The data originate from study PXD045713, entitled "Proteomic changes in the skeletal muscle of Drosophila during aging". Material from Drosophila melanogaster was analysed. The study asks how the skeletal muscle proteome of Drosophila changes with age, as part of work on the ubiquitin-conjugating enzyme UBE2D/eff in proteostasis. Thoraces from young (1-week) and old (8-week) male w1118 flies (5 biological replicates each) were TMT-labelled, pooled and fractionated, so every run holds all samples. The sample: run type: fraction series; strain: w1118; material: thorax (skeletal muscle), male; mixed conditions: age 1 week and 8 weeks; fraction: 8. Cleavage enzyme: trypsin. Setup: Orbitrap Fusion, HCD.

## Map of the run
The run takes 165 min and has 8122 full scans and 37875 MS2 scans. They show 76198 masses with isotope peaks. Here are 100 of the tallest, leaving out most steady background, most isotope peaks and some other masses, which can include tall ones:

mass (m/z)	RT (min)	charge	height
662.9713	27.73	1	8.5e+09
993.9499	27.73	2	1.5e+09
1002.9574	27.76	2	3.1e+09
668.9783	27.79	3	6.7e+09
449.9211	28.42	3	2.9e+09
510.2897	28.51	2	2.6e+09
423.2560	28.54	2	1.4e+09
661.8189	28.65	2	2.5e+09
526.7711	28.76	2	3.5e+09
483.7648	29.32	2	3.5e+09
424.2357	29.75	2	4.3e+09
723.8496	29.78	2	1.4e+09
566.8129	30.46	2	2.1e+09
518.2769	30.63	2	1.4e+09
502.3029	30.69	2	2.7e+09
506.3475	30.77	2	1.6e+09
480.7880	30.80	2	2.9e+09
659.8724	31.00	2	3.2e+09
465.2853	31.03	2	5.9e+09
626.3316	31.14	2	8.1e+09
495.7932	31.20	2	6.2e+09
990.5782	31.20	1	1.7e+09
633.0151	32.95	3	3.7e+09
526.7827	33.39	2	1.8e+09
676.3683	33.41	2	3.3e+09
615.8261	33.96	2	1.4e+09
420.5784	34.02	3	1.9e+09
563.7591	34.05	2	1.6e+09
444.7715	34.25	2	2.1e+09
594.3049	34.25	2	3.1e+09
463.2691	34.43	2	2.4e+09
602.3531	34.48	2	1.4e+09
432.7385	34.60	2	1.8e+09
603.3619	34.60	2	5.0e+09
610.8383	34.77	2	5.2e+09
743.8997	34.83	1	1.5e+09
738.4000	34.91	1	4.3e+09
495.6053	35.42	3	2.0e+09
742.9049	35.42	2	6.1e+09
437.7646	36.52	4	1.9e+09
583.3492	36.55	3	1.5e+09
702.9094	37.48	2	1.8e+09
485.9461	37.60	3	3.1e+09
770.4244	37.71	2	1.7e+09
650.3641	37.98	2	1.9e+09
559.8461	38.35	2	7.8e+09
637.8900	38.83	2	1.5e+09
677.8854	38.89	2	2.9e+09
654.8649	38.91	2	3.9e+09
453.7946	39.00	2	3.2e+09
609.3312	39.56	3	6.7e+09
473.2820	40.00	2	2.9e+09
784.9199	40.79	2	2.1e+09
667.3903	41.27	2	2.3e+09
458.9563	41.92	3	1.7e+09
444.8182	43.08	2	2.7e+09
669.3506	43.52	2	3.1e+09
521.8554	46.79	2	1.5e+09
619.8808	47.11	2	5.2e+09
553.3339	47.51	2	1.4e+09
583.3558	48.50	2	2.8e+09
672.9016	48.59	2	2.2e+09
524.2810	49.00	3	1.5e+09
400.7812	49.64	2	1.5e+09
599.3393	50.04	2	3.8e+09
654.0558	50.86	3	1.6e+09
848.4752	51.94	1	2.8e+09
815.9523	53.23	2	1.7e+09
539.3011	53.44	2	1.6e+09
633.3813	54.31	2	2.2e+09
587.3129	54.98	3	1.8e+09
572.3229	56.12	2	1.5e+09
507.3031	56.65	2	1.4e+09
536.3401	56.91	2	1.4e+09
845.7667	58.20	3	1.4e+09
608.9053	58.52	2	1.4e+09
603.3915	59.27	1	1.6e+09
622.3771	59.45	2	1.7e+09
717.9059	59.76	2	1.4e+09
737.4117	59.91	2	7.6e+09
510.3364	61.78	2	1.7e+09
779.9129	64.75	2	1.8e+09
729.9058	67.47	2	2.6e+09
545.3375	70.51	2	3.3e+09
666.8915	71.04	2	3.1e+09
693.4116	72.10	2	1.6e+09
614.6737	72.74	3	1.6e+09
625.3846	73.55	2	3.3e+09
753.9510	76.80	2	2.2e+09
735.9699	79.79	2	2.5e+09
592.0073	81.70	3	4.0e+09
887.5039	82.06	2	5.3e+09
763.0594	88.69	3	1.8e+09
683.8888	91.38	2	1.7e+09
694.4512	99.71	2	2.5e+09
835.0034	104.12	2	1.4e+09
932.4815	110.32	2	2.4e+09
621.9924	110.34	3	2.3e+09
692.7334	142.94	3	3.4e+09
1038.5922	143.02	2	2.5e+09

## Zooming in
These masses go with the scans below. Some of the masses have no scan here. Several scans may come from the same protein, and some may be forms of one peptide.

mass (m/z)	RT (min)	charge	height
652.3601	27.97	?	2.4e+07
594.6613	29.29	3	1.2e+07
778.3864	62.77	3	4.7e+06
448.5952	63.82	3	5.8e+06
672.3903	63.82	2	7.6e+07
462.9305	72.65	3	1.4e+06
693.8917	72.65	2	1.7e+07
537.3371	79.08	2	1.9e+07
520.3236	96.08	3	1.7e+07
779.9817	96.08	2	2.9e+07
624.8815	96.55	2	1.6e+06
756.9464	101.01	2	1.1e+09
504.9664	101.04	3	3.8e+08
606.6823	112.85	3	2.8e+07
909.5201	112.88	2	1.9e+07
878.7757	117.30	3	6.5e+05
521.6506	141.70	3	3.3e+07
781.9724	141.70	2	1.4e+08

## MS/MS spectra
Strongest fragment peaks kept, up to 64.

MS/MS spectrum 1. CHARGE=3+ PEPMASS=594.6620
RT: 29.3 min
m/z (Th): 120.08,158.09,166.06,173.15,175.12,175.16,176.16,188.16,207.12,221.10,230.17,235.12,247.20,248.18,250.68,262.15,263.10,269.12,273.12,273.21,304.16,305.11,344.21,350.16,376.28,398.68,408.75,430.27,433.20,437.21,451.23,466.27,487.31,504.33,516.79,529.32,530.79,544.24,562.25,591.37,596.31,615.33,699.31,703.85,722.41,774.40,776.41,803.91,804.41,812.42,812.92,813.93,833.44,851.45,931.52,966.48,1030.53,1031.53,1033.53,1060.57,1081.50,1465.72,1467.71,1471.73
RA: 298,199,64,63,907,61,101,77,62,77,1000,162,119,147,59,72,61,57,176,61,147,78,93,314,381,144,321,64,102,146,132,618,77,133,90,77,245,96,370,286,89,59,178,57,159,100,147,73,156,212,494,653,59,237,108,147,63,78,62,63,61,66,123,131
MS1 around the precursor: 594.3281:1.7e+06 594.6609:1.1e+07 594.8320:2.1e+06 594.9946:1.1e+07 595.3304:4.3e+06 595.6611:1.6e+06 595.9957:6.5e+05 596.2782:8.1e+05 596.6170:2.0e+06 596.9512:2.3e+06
Likeliest peptide: [TMT6plex]-NK[TMT6plex]DDEMSQK[TMT6plex] - 99%
Protein: MIP14966p (CG14762-RA, D0Z756)
Fragment annotation:
230.17,tag ion
344.21,b1
376.28,y1
408.75,b3++
466.27,b4++
487.31,y2-NH3
504.33,y2
530.79,b5++
591.37,y3
596.31,b6++
703.85,b8++
722.41,y4
833.44,y5-H2O
851.45,y5
931.52,b4
966.48,y6
1060.57,b5
1081.50,y7

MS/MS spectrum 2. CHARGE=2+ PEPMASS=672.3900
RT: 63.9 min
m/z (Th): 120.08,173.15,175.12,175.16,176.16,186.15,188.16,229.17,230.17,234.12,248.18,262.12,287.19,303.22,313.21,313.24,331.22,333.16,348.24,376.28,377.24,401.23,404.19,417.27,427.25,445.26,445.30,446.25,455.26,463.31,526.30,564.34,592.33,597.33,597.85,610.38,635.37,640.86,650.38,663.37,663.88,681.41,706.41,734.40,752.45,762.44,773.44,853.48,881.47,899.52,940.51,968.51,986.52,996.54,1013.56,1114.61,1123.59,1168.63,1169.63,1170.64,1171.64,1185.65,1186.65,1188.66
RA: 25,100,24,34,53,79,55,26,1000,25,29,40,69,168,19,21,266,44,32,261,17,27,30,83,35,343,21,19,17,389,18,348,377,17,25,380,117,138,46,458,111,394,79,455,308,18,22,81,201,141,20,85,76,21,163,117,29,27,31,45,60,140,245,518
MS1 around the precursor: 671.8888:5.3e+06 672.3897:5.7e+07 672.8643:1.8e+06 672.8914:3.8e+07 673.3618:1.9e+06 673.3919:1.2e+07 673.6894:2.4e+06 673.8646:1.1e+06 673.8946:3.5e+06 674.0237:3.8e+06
Likeliest peptide: [TMT6plex]-TNFAAFSK[TMT6plex] - 99%
Protein: Trehalase (Treh, Q9W2M2)
Fragment annotation:
120.08,imm F
230.17,tag ion
234.12,internal-NF-CO
262.12,internal-NF
303.22,a1
331.22,b1
333.16,internal-NFA
376.28,y1
404.19,internal-NFAA
417.27,a2
427.25,b2-H2O
445.26,b2
445.30,y2-H2O
463.31,y2
564.34,a3
592.33,b3
610.38,y3
635.37,a4
663.37,b4
663.88,precursor-NH3++
681.41,y4
706.41,a5
734.40,b5
752.45,y5
853.48,a6
881.47,b6
899.52,y6
940.51,a7
968.51,b7
996.54,y7-NH3
1013.56,y7

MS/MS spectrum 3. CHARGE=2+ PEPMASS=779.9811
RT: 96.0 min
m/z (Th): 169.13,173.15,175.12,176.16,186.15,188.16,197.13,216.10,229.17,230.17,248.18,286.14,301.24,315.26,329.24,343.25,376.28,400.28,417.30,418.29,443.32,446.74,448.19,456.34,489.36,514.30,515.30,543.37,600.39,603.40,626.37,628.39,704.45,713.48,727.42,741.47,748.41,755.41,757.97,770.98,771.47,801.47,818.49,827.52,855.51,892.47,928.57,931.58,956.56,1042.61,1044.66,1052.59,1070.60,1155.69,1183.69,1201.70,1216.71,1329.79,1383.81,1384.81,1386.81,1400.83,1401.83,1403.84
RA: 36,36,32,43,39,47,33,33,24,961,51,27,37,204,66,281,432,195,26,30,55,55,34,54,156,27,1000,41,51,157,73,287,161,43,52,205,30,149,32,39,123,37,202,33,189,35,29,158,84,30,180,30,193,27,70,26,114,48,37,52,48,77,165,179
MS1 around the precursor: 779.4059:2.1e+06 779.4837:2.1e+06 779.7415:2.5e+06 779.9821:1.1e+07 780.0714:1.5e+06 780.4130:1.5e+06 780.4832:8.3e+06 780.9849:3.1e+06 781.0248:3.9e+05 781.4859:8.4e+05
Likeliest peptide: [TMT6plex]-LGDILNTNIK[TMT6plex] - 99%
Protein: Protein yellow (yellow-b, Q9VJI5)
Fragment annotation:
216.10,internal-NT
230.17,tag ion
286.14,internal-GDI
315.26,a1
343.25,b1
376.28,y1
400.28,b2
489.36,y2
515.30,b3
600.39,a4
603.40,y3
628.39,b4
704.45,y4
713.48,a5
741.47,b5
770.98,precursor-H2O++
771.47,precursor-NH3++
801.47,y5-NH3
818.49,y5
827.52,a6
855.51,b6
928.57,a7
931.58,y6
956.56,b7
1042.61,a8
1044.66,y7
1052.59,b8-H2O
1070.60,b8
1155.69,a9
1183.69,b9
1216.71,y9

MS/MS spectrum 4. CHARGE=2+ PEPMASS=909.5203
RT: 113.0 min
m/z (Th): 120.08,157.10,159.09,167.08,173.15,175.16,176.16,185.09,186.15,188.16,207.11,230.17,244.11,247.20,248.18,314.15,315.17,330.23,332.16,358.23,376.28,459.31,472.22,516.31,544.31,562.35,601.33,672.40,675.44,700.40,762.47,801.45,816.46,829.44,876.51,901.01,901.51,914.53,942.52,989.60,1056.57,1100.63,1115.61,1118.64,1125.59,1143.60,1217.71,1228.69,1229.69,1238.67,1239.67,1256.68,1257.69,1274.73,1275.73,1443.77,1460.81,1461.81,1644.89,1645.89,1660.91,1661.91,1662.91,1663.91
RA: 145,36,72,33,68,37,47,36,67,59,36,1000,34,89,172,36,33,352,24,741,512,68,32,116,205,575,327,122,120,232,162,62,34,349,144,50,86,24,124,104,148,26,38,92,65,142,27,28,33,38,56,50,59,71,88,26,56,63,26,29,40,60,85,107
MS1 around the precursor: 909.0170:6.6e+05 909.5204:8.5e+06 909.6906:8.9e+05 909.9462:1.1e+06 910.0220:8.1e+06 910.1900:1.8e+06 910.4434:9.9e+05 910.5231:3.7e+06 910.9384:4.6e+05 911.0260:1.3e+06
Likeliest peptide: [TMT6plex]-QWGVELNSIWK[TMT6plex] - 99%
Protein: Trehalase (Treh, Q9W2M2)
Fragment annotation:
157.10,internal-GV
159.09,imm W
230.17,tag ion
244.11,internal-WG
315.17,internal-LNS
330.23,a1
358.23,b1
376.28,y1
472.22,internal-WGVE
516.31,a2
544.31,b2
562.35,y2
601.33,b3
672.40,a4
675.44,y3
700.40,b4
762.47,y4
801.45,a5
829.44,b5
876.51,y5
901.01,precursor-NH3++
901.51,precursor-NH3++ iso1
914.53,a6
942.52,b6
989.60,y6
1056.57,b7
1100.63,y7-H2O
1115.61,a8
1118.64,y7
1125.59,b8-H2O
1143.60,b8
1217.71,y8
1228.69,a9
1229.69,a9 iso1
1238.67,b9-H2O
1239.67,b9-H2O iso1
1256.68,b9
1257.69,b9 iso1
1274.73,y9
1275.73,y9 iso1
1460.81,y10
1461.81,y10 iso1

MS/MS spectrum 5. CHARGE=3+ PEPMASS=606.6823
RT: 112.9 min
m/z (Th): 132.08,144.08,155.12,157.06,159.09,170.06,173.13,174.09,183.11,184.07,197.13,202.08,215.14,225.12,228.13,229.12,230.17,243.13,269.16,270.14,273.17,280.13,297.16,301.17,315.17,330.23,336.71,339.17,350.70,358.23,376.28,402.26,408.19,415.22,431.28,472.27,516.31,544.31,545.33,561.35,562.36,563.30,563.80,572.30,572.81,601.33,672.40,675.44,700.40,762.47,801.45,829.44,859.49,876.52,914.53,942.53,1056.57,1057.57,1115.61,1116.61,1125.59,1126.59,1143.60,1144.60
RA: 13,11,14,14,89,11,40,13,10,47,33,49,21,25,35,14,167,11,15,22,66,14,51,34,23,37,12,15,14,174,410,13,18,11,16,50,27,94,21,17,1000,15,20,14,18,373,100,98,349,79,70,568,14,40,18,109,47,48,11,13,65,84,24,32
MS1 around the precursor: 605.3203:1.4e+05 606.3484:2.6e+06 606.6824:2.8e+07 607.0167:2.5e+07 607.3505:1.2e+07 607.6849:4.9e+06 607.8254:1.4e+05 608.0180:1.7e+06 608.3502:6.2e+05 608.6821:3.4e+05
Same neutral mass as scan 4, in a different charge state and at about the same time. Recurring here: scan 4's b6, b7, b8, y1, y2, y3, y4 and y5.
Likeliest peptide: [TMT6plex]-QWGVELNSIWK[TMT6plex] - 99%
Protein: Trehalase (Treh, Q9W2M2)
Fragment annotation:
159.09,imm W
174.09,internal-NS-CO
184.07,internal-NS-H2O
202.08,internal-NS
215.14,internal-EL-CO
225.12,internal-EL-H2O
228.13,internal-LN
229.12,internal-VE
230.17,tag ion
243.13,internal-EL
273.17,y2-NH3++
297.16,internal-LNS-H2O
315.17,internal-LNS
330.23,a1
358.23,b1
376.28,y1
516.31,a2
544.31,b2
545.33,y2-NH3
562.36,y2
601.33,b3
672.40,a4
675.44,y3
700.40,b4
762.47,y4
801.45,a5
829.44,b5
859.49,y5-NH3
876.52,y5
914.53,a6
942.53,b6
1056.57,b7
1057.57,b7 iso1
1115.61,a8
1116.61,a8 iso1
1125.59,b8-H2O
1126.59,b8-H2O iso1
1143.60,b8
1144.60,b8 iso1

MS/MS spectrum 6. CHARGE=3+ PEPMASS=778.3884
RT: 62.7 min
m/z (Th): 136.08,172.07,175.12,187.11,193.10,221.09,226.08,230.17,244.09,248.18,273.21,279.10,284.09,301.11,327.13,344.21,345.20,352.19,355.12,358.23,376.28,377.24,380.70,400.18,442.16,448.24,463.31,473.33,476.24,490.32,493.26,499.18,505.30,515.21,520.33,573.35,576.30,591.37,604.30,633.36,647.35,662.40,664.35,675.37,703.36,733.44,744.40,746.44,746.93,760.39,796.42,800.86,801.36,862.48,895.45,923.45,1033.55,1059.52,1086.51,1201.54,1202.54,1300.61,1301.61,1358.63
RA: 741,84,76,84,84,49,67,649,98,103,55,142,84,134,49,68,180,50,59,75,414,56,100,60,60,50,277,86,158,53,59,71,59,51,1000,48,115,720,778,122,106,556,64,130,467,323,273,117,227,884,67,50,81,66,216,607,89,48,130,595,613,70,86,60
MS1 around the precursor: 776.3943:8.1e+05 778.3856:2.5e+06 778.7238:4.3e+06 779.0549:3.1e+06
Likeliest peptide: [TMT6plex]-DMQVGYYDVGNEAAAGSK[TMT6plex] - 99%
Protein: Neuroendocrine protein 7B2 (7B2, Q59E04)
Fragment annotation:
136.08,imm Y
172.07,internal-GN
193.10,internal-GY-CO
221.09,internal-GY
226.08,internal-NE-H2O
230.17,tag ion
244.09,internal-NE
279.10,internal-YD
301.11,internal-GNE
345.20,b1
376.28,y1
400.18,internal-VGNE
442.16,internal-YYD
448.24,a2
463.31,y2
476.24,b2
499.18,internal-GYYD
520.33,y3
573.35,y4-H2O
576.30,a3
591.37,y4
604.30,b3
662.40,y5
675.37,a4
703.36,b4
733.44,y6
760.39,b5
862.48,y7
895.45,a6
923.45,b6
1033.55,y9
1086.51,b7
1201.54,b8
1202.54,b8 iso1
1300.61,b9
1301.61,b9 iso1

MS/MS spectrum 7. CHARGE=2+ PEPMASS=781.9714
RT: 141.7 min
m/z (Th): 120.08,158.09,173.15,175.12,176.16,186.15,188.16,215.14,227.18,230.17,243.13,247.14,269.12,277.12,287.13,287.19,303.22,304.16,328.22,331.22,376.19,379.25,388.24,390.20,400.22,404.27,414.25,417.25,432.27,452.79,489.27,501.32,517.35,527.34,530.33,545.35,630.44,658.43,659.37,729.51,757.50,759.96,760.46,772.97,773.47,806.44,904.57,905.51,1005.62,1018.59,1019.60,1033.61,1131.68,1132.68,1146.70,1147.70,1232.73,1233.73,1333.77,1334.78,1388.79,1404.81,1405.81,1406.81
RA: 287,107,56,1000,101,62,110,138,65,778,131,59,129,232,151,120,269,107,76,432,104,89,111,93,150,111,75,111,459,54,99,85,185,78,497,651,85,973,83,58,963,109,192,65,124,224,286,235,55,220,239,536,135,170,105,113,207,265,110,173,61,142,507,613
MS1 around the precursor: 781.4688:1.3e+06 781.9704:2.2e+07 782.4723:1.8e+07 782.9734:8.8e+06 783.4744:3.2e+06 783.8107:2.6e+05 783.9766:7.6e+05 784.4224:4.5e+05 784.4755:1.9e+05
Likeliest peptide: [TMT6plex]-TTLLVFEILER - 99%
Protein: Bifunctional phosphoribosylaminoimidazole carboxylase/phosphoribosylaminoimidazole succinocarboxamide synthetase (Paics, Q9I7S8)
Fragment annotation:
120.08,imm F
158.09,y1-NH3
175.12,y1
215.14,internal-TL
227.18,internal-LL
230.17,tag ion
243.13,internal-EI
247.14,internal-VF
277.12,internal-FE
287.13,y2-NH3
303.22,a1
304.16,y2
328.22,internal-TLL
331.22,b1
376.19,internal-VFE
390.20,internal-FEI
400.22,y3-NH3
404.27,a2
414.25,b2-H2O
417.25,y3
432.27,b2
489.27,internal-LVFE
517.35,a3
527.34,b3-H2O
530.33,y4
545.35,b3
630.44,a4
658.43,b4
659.37,y5
729.51,a5
757.50,b5
772.97,precursor-H2O++
806.44,y6
904.57,b6
905.51,y7
1005.62,a7
1018.59,y8
1019.60,y8 iso1
1033.61,b7
1131.68,y9
1132.68,y9 iso1
1146.70,b8
1147.70,b8 iso1
1232.73,y10
1233.73,y10 iso1

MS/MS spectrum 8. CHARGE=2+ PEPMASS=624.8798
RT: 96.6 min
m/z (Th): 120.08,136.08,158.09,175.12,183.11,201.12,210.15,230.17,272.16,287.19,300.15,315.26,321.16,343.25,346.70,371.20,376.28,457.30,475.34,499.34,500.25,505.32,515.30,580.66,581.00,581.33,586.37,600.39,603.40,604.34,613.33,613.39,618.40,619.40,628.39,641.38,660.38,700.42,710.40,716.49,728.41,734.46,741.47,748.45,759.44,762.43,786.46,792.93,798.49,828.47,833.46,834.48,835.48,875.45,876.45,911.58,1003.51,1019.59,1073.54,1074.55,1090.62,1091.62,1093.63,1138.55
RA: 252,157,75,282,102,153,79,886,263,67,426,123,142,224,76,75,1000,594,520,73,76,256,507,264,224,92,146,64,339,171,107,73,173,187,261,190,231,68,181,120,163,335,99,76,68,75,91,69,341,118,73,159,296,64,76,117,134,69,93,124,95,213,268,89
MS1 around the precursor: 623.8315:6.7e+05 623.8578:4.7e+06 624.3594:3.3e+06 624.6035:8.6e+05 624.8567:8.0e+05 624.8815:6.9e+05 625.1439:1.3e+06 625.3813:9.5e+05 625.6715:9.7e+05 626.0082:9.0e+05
Likeliest peptide: [TMT6plex]-GLDIIGLYR - 99%
Protein: Rho GTPase-activating protein 100F (RhoGAP100F, Q9V9S7)
Fragment annotation:
136.08,imm Y
158.09,y1-NH3
175.12,y1
230.17,tag ion
287.19,b1
321.16,y2-NH3
515.30,b3
600.39,a4
604.34,y5-NH3
628.39,b4
734.46,y6
741.47,b5
798.49,b6
911.58,b7

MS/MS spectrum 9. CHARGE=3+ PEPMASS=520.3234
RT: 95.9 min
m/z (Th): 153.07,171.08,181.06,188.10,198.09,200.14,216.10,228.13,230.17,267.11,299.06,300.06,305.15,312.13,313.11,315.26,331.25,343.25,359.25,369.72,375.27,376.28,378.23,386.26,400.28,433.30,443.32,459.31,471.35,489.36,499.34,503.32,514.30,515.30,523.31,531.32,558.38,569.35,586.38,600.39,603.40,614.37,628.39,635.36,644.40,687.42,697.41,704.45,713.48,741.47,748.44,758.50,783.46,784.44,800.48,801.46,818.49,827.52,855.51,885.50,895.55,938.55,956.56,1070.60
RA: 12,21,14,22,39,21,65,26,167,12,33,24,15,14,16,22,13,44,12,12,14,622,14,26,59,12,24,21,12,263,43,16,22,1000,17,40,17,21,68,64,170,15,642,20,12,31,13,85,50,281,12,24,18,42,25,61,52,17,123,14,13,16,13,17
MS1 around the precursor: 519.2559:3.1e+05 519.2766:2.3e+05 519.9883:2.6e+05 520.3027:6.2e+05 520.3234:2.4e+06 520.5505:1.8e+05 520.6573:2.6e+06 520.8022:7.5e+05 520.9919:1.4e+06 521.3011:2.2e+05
Same neutral mass as scan 3, in a different charge state and at about the same time. Shared peaks include that scan's b6, b7, b8, y1, y2, y3, y4 and y5.
Likeliest peptide: [TMT6plex]-LGDILNTNIK[TMT6plex] - 99%
Protein: Protein yellow (yellow-b, Q9VJI5)
Fragment annotation:
188.10,internal-NT-CO
198.09,internal-NT-H2O
200.14,internal-LN-CO
216.10,internal-NT
228.13,internal-LN
230.17,tag ion
315.26,a1
343.25,b1
359.25,y1-NH3
376.28,y1
400.28,b2
471.35,y2-H2O
489.36,y2
515.30,b3
586.38,y3-NH3
600.39,a4
603.40,y3
628.39,b4
687.42,y4-NH3
704.45,y4
713.48,a5
741.47,b5
800.48,y5-H2O
801.46,y5-NH3
818.49,y5
827.52,a6
855.51,b6
938.55,b7-H2O
956.56,b7
1070.60,b8

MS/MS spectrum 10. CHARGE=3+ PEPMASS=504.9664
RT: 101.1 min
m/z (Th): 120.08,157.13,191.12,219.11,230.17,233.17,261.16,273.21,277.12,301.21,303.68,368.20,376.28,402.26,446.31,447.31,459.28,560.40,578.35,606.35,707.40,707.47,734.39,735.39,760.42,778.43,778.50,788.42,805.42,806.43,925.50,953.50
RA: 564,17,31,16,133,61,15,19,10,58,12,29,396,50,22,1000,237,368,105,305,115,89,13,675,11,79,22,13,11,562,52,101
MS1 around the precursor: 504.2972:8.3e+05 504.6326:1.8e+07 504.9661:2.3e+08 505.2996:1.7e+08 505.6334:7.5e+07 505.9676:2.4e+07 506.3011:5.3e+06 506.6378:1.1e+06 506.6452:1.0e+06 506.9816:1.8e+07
Likeliest peptide: [TMT6plex]-ATGFEAFLAK[TMT6plex] - 99%
Protein: 2-oxoglutarate dehydrogenase, mitochondrial (Ogdh1, A8JNU6)
Fragment annotation:
120.08,imm F
191.12,internal-AF-CO
219.11,internal-AF
230.17,tag ion
233.17,internal-FL-CO
261.16,internal-FL
273.21,a1
277.12,internal-FE
301.21,b1
376.28,y1
402.26,b2
447.31,y2
459.28,b3
560.40,y3
578.35,a4
606.35,b4
707.40,a5
707.47,y4
735.39,b5
778.43,a6
778.50,y5
788.42,b6-H2O
806.43,b6
925.50,a7
953.50,b7

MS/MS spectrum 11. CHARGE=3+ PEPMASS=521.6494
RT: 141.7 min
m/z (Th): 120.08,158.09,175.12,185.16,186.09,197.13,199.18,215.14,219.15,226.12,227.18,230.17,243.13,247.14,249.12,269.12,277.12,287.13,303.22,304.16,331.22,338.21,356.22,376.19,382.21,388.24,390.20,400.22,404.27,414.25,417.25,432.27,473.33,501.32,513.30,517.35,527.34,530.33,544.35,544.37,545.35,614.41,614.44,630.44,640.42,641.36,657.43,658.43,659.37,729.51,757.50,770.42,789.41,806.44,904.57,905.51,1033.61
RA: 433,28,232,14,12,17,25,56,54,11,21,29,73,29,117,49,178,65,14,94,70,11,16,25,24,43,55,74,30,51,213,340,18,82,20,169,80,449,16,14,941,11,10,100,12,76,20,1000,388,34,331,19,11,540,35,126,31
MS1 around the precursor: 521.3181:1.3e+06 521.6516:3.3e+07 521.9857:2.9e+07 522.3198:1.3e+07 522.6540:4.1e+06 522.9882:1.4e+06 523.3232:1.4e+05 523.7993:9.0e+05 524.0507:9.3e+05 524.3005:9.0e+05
The same neutral mass as scan 7, at another charge and at about the same time. The peaks in common include scan 7's b7, y1, y2, y3, y4, y5, y6 and y7.
Likeliest peptide: [TMT6plex]-TTLLVFEILER - 99%
Protein: Bifunctional phosphoribosylaminoimidazole carboxylase/phosphoribosylaminoimidazole succinocarboxamide synthetase (Paics, Q9I7S8)
Fragment annotation:
120.08,imm F
158.09,y1-NH3
175.12,y1
197.13,internal-TL-H2O
199.18,internal-LL-CO
215.14,internal-TL
219.15,internal-VF-CO
227.18,internal-LL
230.17,tag ion
243.13,internal-EI
247.14,internal-VF
249.12,internal-FE-CO
277.12,internal-FE
287.13,y2-NH3
303.22,a1
304.16,y2
331.22,b1
338.21,internal-EIL-H2O
356.22,internal-EIL
376.19,internal-VFE
390.20,internal-FEI
400.22,y3-NH3
404.27,a2
414.25,b2-H2O
417.25,y3
432.27,b2
513.30,y4-NH3
517.35,a3
527.34,b3-H2O
530.33,y4
545.35,b3
630.44,a4
640.42,b4-H2O
641.36,y5-H2O
658.43,b4
659.37,y5
729.51,a5
757.50,b5
789.41,y6-NH3
806.44,y6
904.57,b6
905.51,y7
1033.61,b7

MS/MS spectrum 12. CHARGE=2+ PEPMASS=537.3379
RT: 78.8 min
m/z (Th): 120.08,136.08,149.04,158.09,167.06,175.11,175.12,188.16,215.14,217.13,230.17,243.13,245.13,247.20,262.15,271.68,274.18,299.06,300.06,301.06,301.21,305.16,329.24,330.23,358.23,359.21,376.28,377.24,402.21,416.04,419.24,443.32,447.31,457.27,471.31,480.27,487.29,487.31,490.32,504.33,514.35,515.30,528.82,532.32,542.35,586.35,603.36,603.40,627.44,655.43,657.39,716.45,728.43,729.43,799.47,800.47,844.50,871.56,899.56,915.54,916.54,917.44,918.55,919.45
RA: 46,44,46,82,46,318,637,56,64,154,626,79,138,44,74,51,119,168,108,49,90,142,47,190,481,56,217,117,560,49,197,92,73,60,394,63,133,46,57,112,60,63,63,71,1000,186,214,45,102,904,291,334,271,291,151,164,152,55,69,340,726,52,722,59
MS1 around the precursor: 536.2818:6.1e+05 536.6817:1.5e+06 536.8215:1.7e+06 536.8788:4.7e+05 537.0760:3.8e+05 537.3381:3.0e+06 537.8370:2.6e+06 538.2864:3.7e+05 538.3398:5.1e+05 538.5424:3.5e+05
Likeliest peptide: [TMT6plex]-QIALPFR - 98%
Protein: 2-oxoglutarate dehydrogenase, mitochondrial (Ogdh1, A8JNU6)
Fragment annotation:
120.08,imm F
158.09,y1-NH3
175.12,y1
217.13,internal-PF-CO
230.17,tag ion
245.13,internal-PF
305.16,y2-NH3
330.23,a1
358.23,b1
402.21,y3-NH3
419.24,y3
443.32,a2
471.31,b2
514.35,a3
515.30,y4-NH3
528.82,precursor-NH3++
532.32,y4
542.35,b3
603.36,y5
627.44,a4
655.43,b4
716.45,y6
871.56,a6
899.56,b6

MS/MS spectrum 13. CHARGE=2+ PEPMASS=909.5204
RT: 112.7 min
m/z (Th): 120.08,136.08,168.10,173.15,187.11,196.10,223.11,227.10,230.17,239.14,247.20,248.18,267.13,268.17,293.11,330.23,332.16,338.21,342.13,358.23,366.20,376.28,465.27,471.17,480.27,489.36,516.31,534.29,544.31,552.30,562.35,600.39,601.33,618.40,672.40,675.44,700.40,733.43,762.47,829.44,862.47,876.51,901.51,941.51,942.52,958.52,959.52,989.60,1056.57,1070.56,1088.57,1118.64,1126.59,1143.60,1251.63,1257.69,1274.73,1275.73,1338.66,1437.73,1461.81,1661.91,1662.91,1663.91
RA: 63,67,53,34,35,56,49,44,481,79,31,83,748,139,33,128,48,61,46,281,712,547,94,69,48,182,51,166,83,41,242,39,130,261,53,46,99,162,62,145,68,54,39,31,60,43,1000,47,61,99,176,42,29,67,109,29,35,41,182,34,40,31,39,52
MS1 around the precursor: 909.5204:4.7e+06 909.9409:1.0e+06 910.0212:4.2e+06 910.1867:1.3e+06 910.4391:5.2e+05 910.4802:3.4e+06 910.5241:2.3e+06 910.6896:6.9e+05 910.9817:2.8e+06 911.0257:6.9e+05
Same precursor as scan 4 and at about the same time. Recurring here: that scan's y1, y2, y3, y4, y5, y6, y7 and y9.
Likeliest peptide: [TMT6plex]-QWGVELNSIWK[TMT6plex] - 99%
Protein: Trehalase (Treh, Q9W2M2)
Fragment annotation:
230.17,tag ion
330.23,a1
358.23,b1
376.28,y1
516.31,a2
544.31,b2
562.35,y2
601.33,b3
672.40,a4
675.44,y3
700.40,b4
762.47,y4
829.44,b5
876.51,y5
942.52,b6
989.60,y6
1056.57,b7
1118.64,y7
1143.60,b8
1274.73,y9
1275.73,y9 iso1

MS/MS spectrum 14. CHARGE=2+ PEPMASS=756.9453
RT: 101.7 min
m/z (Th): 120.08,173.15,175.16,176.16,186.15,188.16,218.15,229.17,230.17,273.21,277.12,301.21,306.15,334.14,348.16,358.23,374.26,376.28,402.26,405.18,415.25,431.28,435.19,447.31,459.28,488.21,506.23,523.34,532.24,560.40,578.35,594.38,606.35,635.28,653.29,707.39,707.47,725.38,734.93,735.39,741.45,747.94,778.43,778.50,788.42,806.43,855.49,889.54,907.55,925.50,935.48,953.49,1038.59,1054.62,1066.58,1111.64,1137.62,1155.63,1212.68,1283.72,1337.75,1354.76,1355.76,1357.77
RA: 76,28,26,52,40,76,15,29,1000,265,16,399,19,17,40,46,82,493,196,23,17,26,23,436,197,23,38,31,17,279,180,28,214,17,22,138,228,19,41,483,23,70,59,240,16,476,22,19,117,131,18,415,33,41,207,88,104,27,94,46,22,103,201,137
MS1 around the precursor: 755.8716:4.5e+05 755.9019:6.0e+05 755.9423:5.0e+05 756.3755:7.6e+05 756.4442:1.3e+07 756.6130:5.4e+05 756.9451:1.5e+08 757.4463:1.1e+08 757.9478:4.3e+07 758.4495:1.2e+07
Same neutral mass as scan 10, at another charge. Shared peaks include scan 10's b5, b6, b7, y1, y2, y3, y4 and y5.
Likeliest peptide: [TMT6plex]-ATGFEAFLAK[TMT6plex] - 99%
Protein: 2-oxoglutarate dehydrogenase, mitochondrial (Ogdh1, A8JNU6)
Fragment annotation:
120.08,imm F
230.17,tag ion
273.21,a1
277.12,internal-FE
301.21,b1
306.15,internal-TGF
334.14,internal-GFE
348.16,internal-FEA
374.26,a2
376.28,y1
402.26,b2
405.18,internal-GFEA
431.28,a3
435.19,internal-TGFE
447.31,y2
459.28,b3
560.40,y3
578.35,a4
606.35,b4
707.39,a5
707.47,y4
735.39,b5
747.94,precursor-H2O++
778.43,a6
778.50,y5
788.42,b6-H2O
806.43,b6
889.54,y6-H2O
907.55,y6
925.50,a7
935.48,b7-H2O
953.49,b7
1038.59,a8
1054.62,y7
1066.58,b8
1111.64,y8
1137.62,b9
1212.68,y9

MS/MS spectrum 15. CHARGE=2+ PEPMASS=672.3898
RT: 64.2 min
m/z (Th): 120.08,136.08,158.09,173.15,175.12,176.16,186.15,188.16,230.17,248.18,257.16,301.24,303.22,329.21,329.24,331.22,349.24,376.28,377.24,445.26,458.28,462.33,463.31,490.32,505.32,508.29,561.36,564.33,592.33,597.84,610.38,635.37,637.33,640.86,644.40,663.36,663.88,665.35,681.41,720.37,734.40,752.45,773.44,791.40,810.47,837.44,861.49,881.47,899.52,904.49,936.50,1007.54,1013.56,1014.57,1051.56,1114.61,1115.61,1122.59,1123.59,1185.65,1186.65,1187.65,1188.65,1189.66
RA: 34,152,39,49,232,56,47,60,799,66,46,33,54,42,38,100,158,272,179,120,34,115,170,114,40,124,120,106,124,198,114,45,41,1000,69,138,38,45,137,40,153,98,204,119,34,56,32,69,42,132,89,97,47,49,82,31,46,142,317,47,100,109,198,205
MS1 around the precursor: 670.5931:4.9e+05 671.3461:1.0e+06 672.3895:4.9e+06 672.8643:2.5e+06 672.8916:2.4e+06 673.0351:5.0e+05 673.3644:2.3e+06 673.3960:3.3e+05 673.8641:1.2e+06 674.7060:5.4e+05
Same precursor as scan 2 and at about the same time. Recurring here: scan 2's b6, y1, y2, y3, y4, y5, y6 and y7.
Likeliest peptide: [TMT6plex]-TNFAAFSK[TMT6plex] - 99%
Protein: Trehalase (Treh, Q9W2M2)
Fragment annotation:
120.08,imm F
230.17,tag ion
303.22,a1
331.22,b1
376.28,y1
445.26,b2
463.31,y2
564.33,a3
592.33,b3
610.38,y3
635.37,a4
663.36,b4
663.88,precursor-NH3++
681.41,y4
734.40,b5
752.45,y5
881.47,b6
899.52,y6
1013.56,y7
1014.57,y7 iso1

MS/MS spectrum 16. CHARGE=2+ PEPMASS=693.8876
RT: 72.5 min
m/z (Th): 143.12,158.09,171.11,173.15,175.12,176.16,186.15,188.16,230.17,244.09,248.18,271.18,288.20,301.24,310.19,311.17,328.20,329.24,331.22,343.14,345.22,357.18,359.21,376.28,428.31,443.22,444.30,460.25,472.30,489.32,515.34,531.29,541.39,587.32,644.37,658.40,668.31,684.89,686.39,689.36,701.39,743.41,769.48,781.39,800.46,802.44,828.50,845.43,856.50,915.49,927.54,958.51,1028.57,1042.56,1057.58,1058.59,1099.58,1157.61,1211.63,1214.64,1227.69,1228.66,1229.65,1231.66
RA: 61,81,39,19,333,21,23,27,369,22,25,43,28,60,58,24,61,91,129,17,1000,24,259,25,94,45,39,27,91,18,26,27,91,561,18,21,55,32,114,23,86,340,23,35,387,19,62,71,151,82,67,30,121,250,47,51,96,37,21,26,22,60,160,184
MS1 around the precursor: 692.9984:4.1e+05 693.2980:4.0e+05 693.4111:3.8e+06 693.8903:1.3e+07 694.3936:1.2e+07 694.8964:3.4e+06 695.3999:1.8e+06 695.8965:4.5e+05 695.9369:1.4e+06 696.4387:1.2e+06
Likeliest peptide: [TMT6plex]-ELDVGLADGIR - 90%
Protein: RE39339p (Pdpr, Q8MQN6)
Fragment annotation:
143.12,internal-GL-CO
158.09,y1-NH3
171.11,internal-GL
175.12,y1
230.17,tag ion
244.09,internal-ADG
271.18,y2-NH3
288.20,y2
328.20,y3-NH3
331.22,a1
345.22,y3
357.18,internal-GLAD
359.21,b1
443.22,y4-NH3
444.30,a2
460.25,y4
472.30,b2
531.29,y5
587.32,b3
644.37,y6
658.40,a4
684.89,precursor-H2O++
686.39,b4
701.39,y7
743.41,b5
800.46,y8
828.50,a6
856.50,b6
915.49,y9
927.54,b7
1028.57,y10
1042.56,b8
1099.58,b9
Probable co-eluting peptide: [TMT6plex]-VVLPMNSQIR, charge 2, m/z 693.41; its peaks: b2 428.31, b3 541.39, b5 769.48, y7 845.43, y8 958.51, y9 1057.58

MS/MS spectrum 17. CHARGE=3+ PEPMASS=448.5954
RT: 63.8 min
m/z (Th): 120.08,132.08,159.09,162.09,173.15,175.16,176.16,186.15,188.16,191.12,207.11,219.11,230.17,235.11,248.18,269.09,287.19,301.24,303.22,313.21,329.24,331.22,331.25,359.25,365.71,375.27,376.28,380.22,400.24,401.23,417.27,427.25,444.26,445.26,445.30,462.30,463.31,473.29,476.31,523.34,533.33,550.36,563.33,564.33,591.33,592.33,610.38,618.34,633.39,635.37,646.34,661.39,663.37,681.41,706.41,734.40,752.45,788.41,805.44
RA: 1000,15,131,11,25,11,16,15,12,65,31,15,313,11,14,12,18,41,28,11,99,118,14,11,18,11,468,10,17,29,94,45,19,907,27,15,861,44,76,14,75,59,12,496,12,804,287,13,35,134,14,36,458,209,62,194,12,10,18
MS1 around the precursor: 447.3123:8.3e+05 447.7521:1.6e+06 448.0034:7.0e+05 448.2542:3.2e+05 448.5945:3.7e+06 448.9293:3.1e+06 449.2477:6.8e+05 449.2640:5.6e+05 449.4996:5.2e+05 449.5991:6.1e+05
Same neutral mass as scan 15, in a different charge state and at about the same time. Recurring here: scan 15's b3, b4, b5, y1, y2, y3, y4 and y5.
Likeliest peptide: [TMT6plex]-TNFAAFSK[TMT6plex] - 99%
Protein: Trehalase (Treh, Q9W2M2)
Fragment annotation:
120.08,imm F
191.12,internal-FA-CO
207.11,internal-FS-CO
219.11,internal-FA
230.17,tag ion
235.11,internal-FS
303.22,a1
331.22,b1
359.25,y1-NH3
376.28,y1
417.27,a2
427.25,b2-H2O
445.26,b2
445.30,y2-H2O
463.31,y2
564.33,a3
592.33,b3
610.38,y3
635.37,a4
646.34,b4-NH3
663.37,b4
681.41,y4
706.41,a5
734.40,b5
752.45,y5

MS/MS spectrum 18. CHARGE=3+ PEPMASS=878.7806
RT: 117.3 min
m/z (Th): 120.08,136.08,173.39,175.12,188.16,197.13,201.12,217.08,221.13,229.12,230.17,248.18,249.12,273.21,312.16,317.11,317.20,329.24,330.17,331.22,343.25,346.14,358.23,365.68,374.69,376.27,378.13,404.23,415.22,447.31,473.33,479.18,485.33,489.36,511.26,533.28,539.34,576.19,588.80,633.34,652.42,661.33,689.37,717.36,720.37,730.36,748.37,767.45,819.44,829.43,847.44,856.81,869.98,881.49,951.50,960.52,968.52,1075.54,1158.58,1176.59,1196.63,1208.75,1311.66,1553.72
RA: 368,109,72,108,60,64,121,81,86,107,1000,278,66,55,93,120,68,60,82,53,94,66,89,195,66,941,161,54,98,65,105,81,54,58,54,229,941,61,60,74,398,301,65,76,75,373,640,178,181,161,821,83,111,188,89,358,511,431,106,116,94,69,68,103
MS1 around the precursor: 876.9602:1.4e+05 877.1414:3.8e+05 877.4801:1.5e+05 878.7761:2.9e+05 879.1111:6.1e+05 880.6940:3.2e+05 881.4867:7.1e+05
Likeliest peptide: [TMT6plex]-SSEQSVLDTFDDISNDIYK[TMT6plex] - 99%
Protein: LD02225p (Utx, Q9VL07)
Fragment annotation:
120.08,imm F
136.08,imm Y
201.12,internal-IS
217.08,internal-SE
221.13,internal-TF-CO
229.12,internal-LD
230.17,tag ion
249.12,internal-TF
312.16,internal-LDT-H2O
317.11,internal-SND
317.20,b1
330.17,internal-LDT
376.27,y1
378.13,internal-FDD
404.23,b2
415.22,internal-SVLD
479.18,internal-DTFD
533.28,b3
539.34,y2
633.34,a4
652.42,y3
661.33,b4
720.37,a5
730.36,b5-H2O
748.37,b5
767.45,y4
819.44,a6
829.43,b6-H2O
847.44,b6
881.49,y5
951.50,y6-NH3
960.52,b7
968.52,y6
1075.54,b8
1158.58,b9-H2O
1176.59,b9
1196.63,y8
1311.66,y9
1553.72,b12

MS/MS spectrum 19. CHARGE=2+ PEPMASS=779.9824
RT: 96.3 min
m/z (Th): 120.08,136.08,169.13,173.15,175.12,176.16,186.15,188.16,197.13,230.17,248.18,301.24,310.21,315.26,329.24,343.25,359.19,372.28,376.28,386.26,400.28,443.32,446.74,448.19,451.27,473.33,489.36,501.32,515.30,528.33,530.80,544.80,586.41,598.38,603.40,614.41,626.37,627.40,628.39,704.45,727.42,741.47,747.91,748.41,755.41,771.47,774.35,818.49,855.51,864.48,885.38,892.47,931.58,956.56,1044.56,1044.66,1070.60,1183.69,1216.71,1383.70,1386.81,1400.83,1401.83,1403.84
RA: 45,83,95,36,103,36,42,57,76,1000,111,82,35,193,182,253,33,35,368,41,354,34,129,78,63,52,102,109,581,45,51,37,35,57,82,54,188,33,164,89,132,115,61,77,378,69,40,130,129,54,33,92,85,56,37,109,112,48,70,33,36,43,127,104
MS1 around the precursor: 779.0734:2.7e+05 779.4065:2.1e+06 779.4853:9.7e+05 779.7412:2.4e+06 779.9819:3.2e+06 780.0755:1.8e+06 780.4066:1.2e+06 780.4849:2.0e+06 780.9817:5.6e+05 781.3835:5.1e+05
Same neutral mass as scan 9, in a different charge state and at about the same time. The peaks in common include scan 9's b6, b7, b8, y1, y2, y3, y4 and y5.
Likeliest peptide: [TMT6plex]-LGDILNTNIK[TMT6plex] - 99%
Protein: Protein yellow (yellow-b, Q9VJI5)
Fragment annotation:
230.17,tag ion
315.26,a1
343.25,b1
372.28,a2
376.28,y1
400.28,b2
489.36,y2
515.30,b3
603.40,y3
628.39,b4
704.45,y4
741.47,b5
771.47,precursor-NH3++
818.49,y5
855.51,b6
931.58,y6
956.56,b7
1044.66,y7
1070.60,b8
1183.69,b9
1216.71,y9

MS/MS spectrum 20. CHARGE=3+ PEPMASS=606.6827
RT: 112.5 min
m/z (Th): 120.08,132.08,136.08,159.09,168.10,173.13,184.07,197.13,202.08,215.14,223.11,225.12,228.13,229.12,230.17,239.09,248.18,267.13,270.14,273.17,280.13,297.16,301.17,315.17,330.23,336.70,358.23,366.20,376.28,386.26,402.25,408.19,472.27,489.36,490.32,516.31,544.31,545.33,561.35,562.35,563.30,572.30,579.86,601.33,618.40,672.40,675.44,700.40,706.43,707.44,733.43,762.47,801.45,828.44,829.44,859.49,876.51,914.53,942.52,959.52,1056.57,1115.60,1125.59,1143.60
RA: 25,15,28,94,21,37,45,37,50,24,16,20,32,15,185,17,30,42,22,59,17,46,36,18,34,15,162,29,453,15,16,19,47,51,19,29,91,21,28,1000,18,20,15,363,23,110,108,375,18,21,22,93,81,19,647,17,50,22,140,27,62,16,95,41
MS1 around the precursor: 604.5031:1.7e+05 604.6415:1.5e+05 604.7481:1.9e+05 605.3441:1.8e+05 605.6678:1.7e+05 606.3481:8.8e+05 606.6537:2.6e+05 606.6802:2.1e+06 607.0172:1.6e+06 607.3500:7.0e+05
Same neutral mass as scan 13, in a different charge state and at about the same time. Recurring here: that scan's b6, b7, b8, y1, y2, y3, y4 and y5.
Likeliest peptide: [TMT6plex]-QWGVELNSIWK[TMT6plex] - 99%
Protein: Trehalase (Treh, Q9W2M2)
Fragment annotation:
159.09,imm W
184.07,internal-NS-H2O
202.08,internal-NS
228.13,internal-LN
229.12,internal-VE
230.17,tag ion
273.17,y2-NH3++
297.16,internal-LNS-H2O
315.17,internal-LNS
330.23,a1
358.23,b1
376.28,y1
516.31,a2
544.31,b2
545.33,y2-NH3
562.35,y2
601.33,b3
672.40,a4
675.44,y3
700.40,b4
762.47,y4
801.45,a5
829.44,b5
859.49,y5-NH3
876.51,y5
914.53,a6
942.52,b6
1056.57,b7
1115.60,a8
1125.59,b8-H2O
1143.60,b8

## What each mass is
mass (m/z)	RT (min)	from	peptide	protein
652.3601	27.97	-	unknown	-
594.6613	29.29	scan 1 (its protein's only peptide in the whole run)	[TMT6plex]-NK[TMT6plex]DDEMSQK[TMT6plex]	MIP14966p (D0Z756) (rests on one peptide)
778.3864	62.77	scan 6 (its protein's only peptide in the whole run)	[TMT6plex]-DMQVGYYDVGNEAAAGSK[TMT6plex]	7B2 (rests on one peptide)
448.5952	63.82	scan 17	[TMT6plex]-TNFAAFSK[TMT6plex]	Treh
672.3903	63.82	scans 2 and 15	[TMT6plex]-TNFAAFSK[TMT6plex]	Treh
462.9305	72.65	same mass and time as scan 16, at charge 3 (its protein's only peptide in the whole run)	[TMT6plex]-ELDVGLADGIR	Pdpr (rests on one peptide)
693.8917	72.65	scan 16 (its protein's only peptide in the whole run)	[TMT6plex]-ELDVGLADGIR	Pdpr (rests on one peptide)
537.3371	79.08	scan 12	[TMT6plex]-QIALPFR	Ogdh1
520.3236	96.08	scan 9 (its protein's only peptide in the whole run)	[TMT6plex]-LGDILNTNIK[TMT6plex]	yellow-b (rests on one peptide)
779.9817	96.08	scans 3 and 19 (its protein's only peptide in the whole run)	[TMT6plex]-LGDILNTNIK[TMT6plex]	yellow-b (rests on one peptide)
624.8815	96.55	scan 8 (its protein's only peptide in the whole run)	[TMT6plex]-GLDIIGLYR	RhoGAP100F (rests on one peptide)
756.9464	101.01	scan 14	[TMT6plex]-ATGFEAFLAK[TMT6plex]	Ogdh1
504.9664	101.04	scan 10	[TMT6plex]-ATGFEAFLAK[TMT6plex]	Ogdh1
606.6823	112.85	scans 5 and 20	[TMT6plex]-QWGVELNSIWK[TMT6plex]	Treh
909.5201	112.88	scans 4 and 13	[TMT6plex]-QWGVELNSIWK[TMT6plex]	Treh
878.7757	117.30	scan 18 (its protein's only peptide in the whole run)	[TMT6plex]-SSEQSVLDTFDDISNDIYK[TMT6plex]	Utx (rests on one peptide)
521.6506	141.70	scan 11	[TMT6plex]-TTLLVFEILER	Paics
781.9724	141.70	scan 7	[TMT6plex]-TTLLVFEILER	Paics

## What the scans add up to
- Scans 2, 4, 5, 13, 15, 17 and 20: 2 peptides of Trehalase (Treh, Q9W2M2). These scans cover residues 151-161 and 528-535 of its 596 residues.
- Scans 10, 12 and 14: 2 peptides of 2-oxoglutarate dehydrogenase, mitochondrial (Ogdh1, A8JNU6). These scans cover residues 256-265 and 837-843 of its 1105 residues.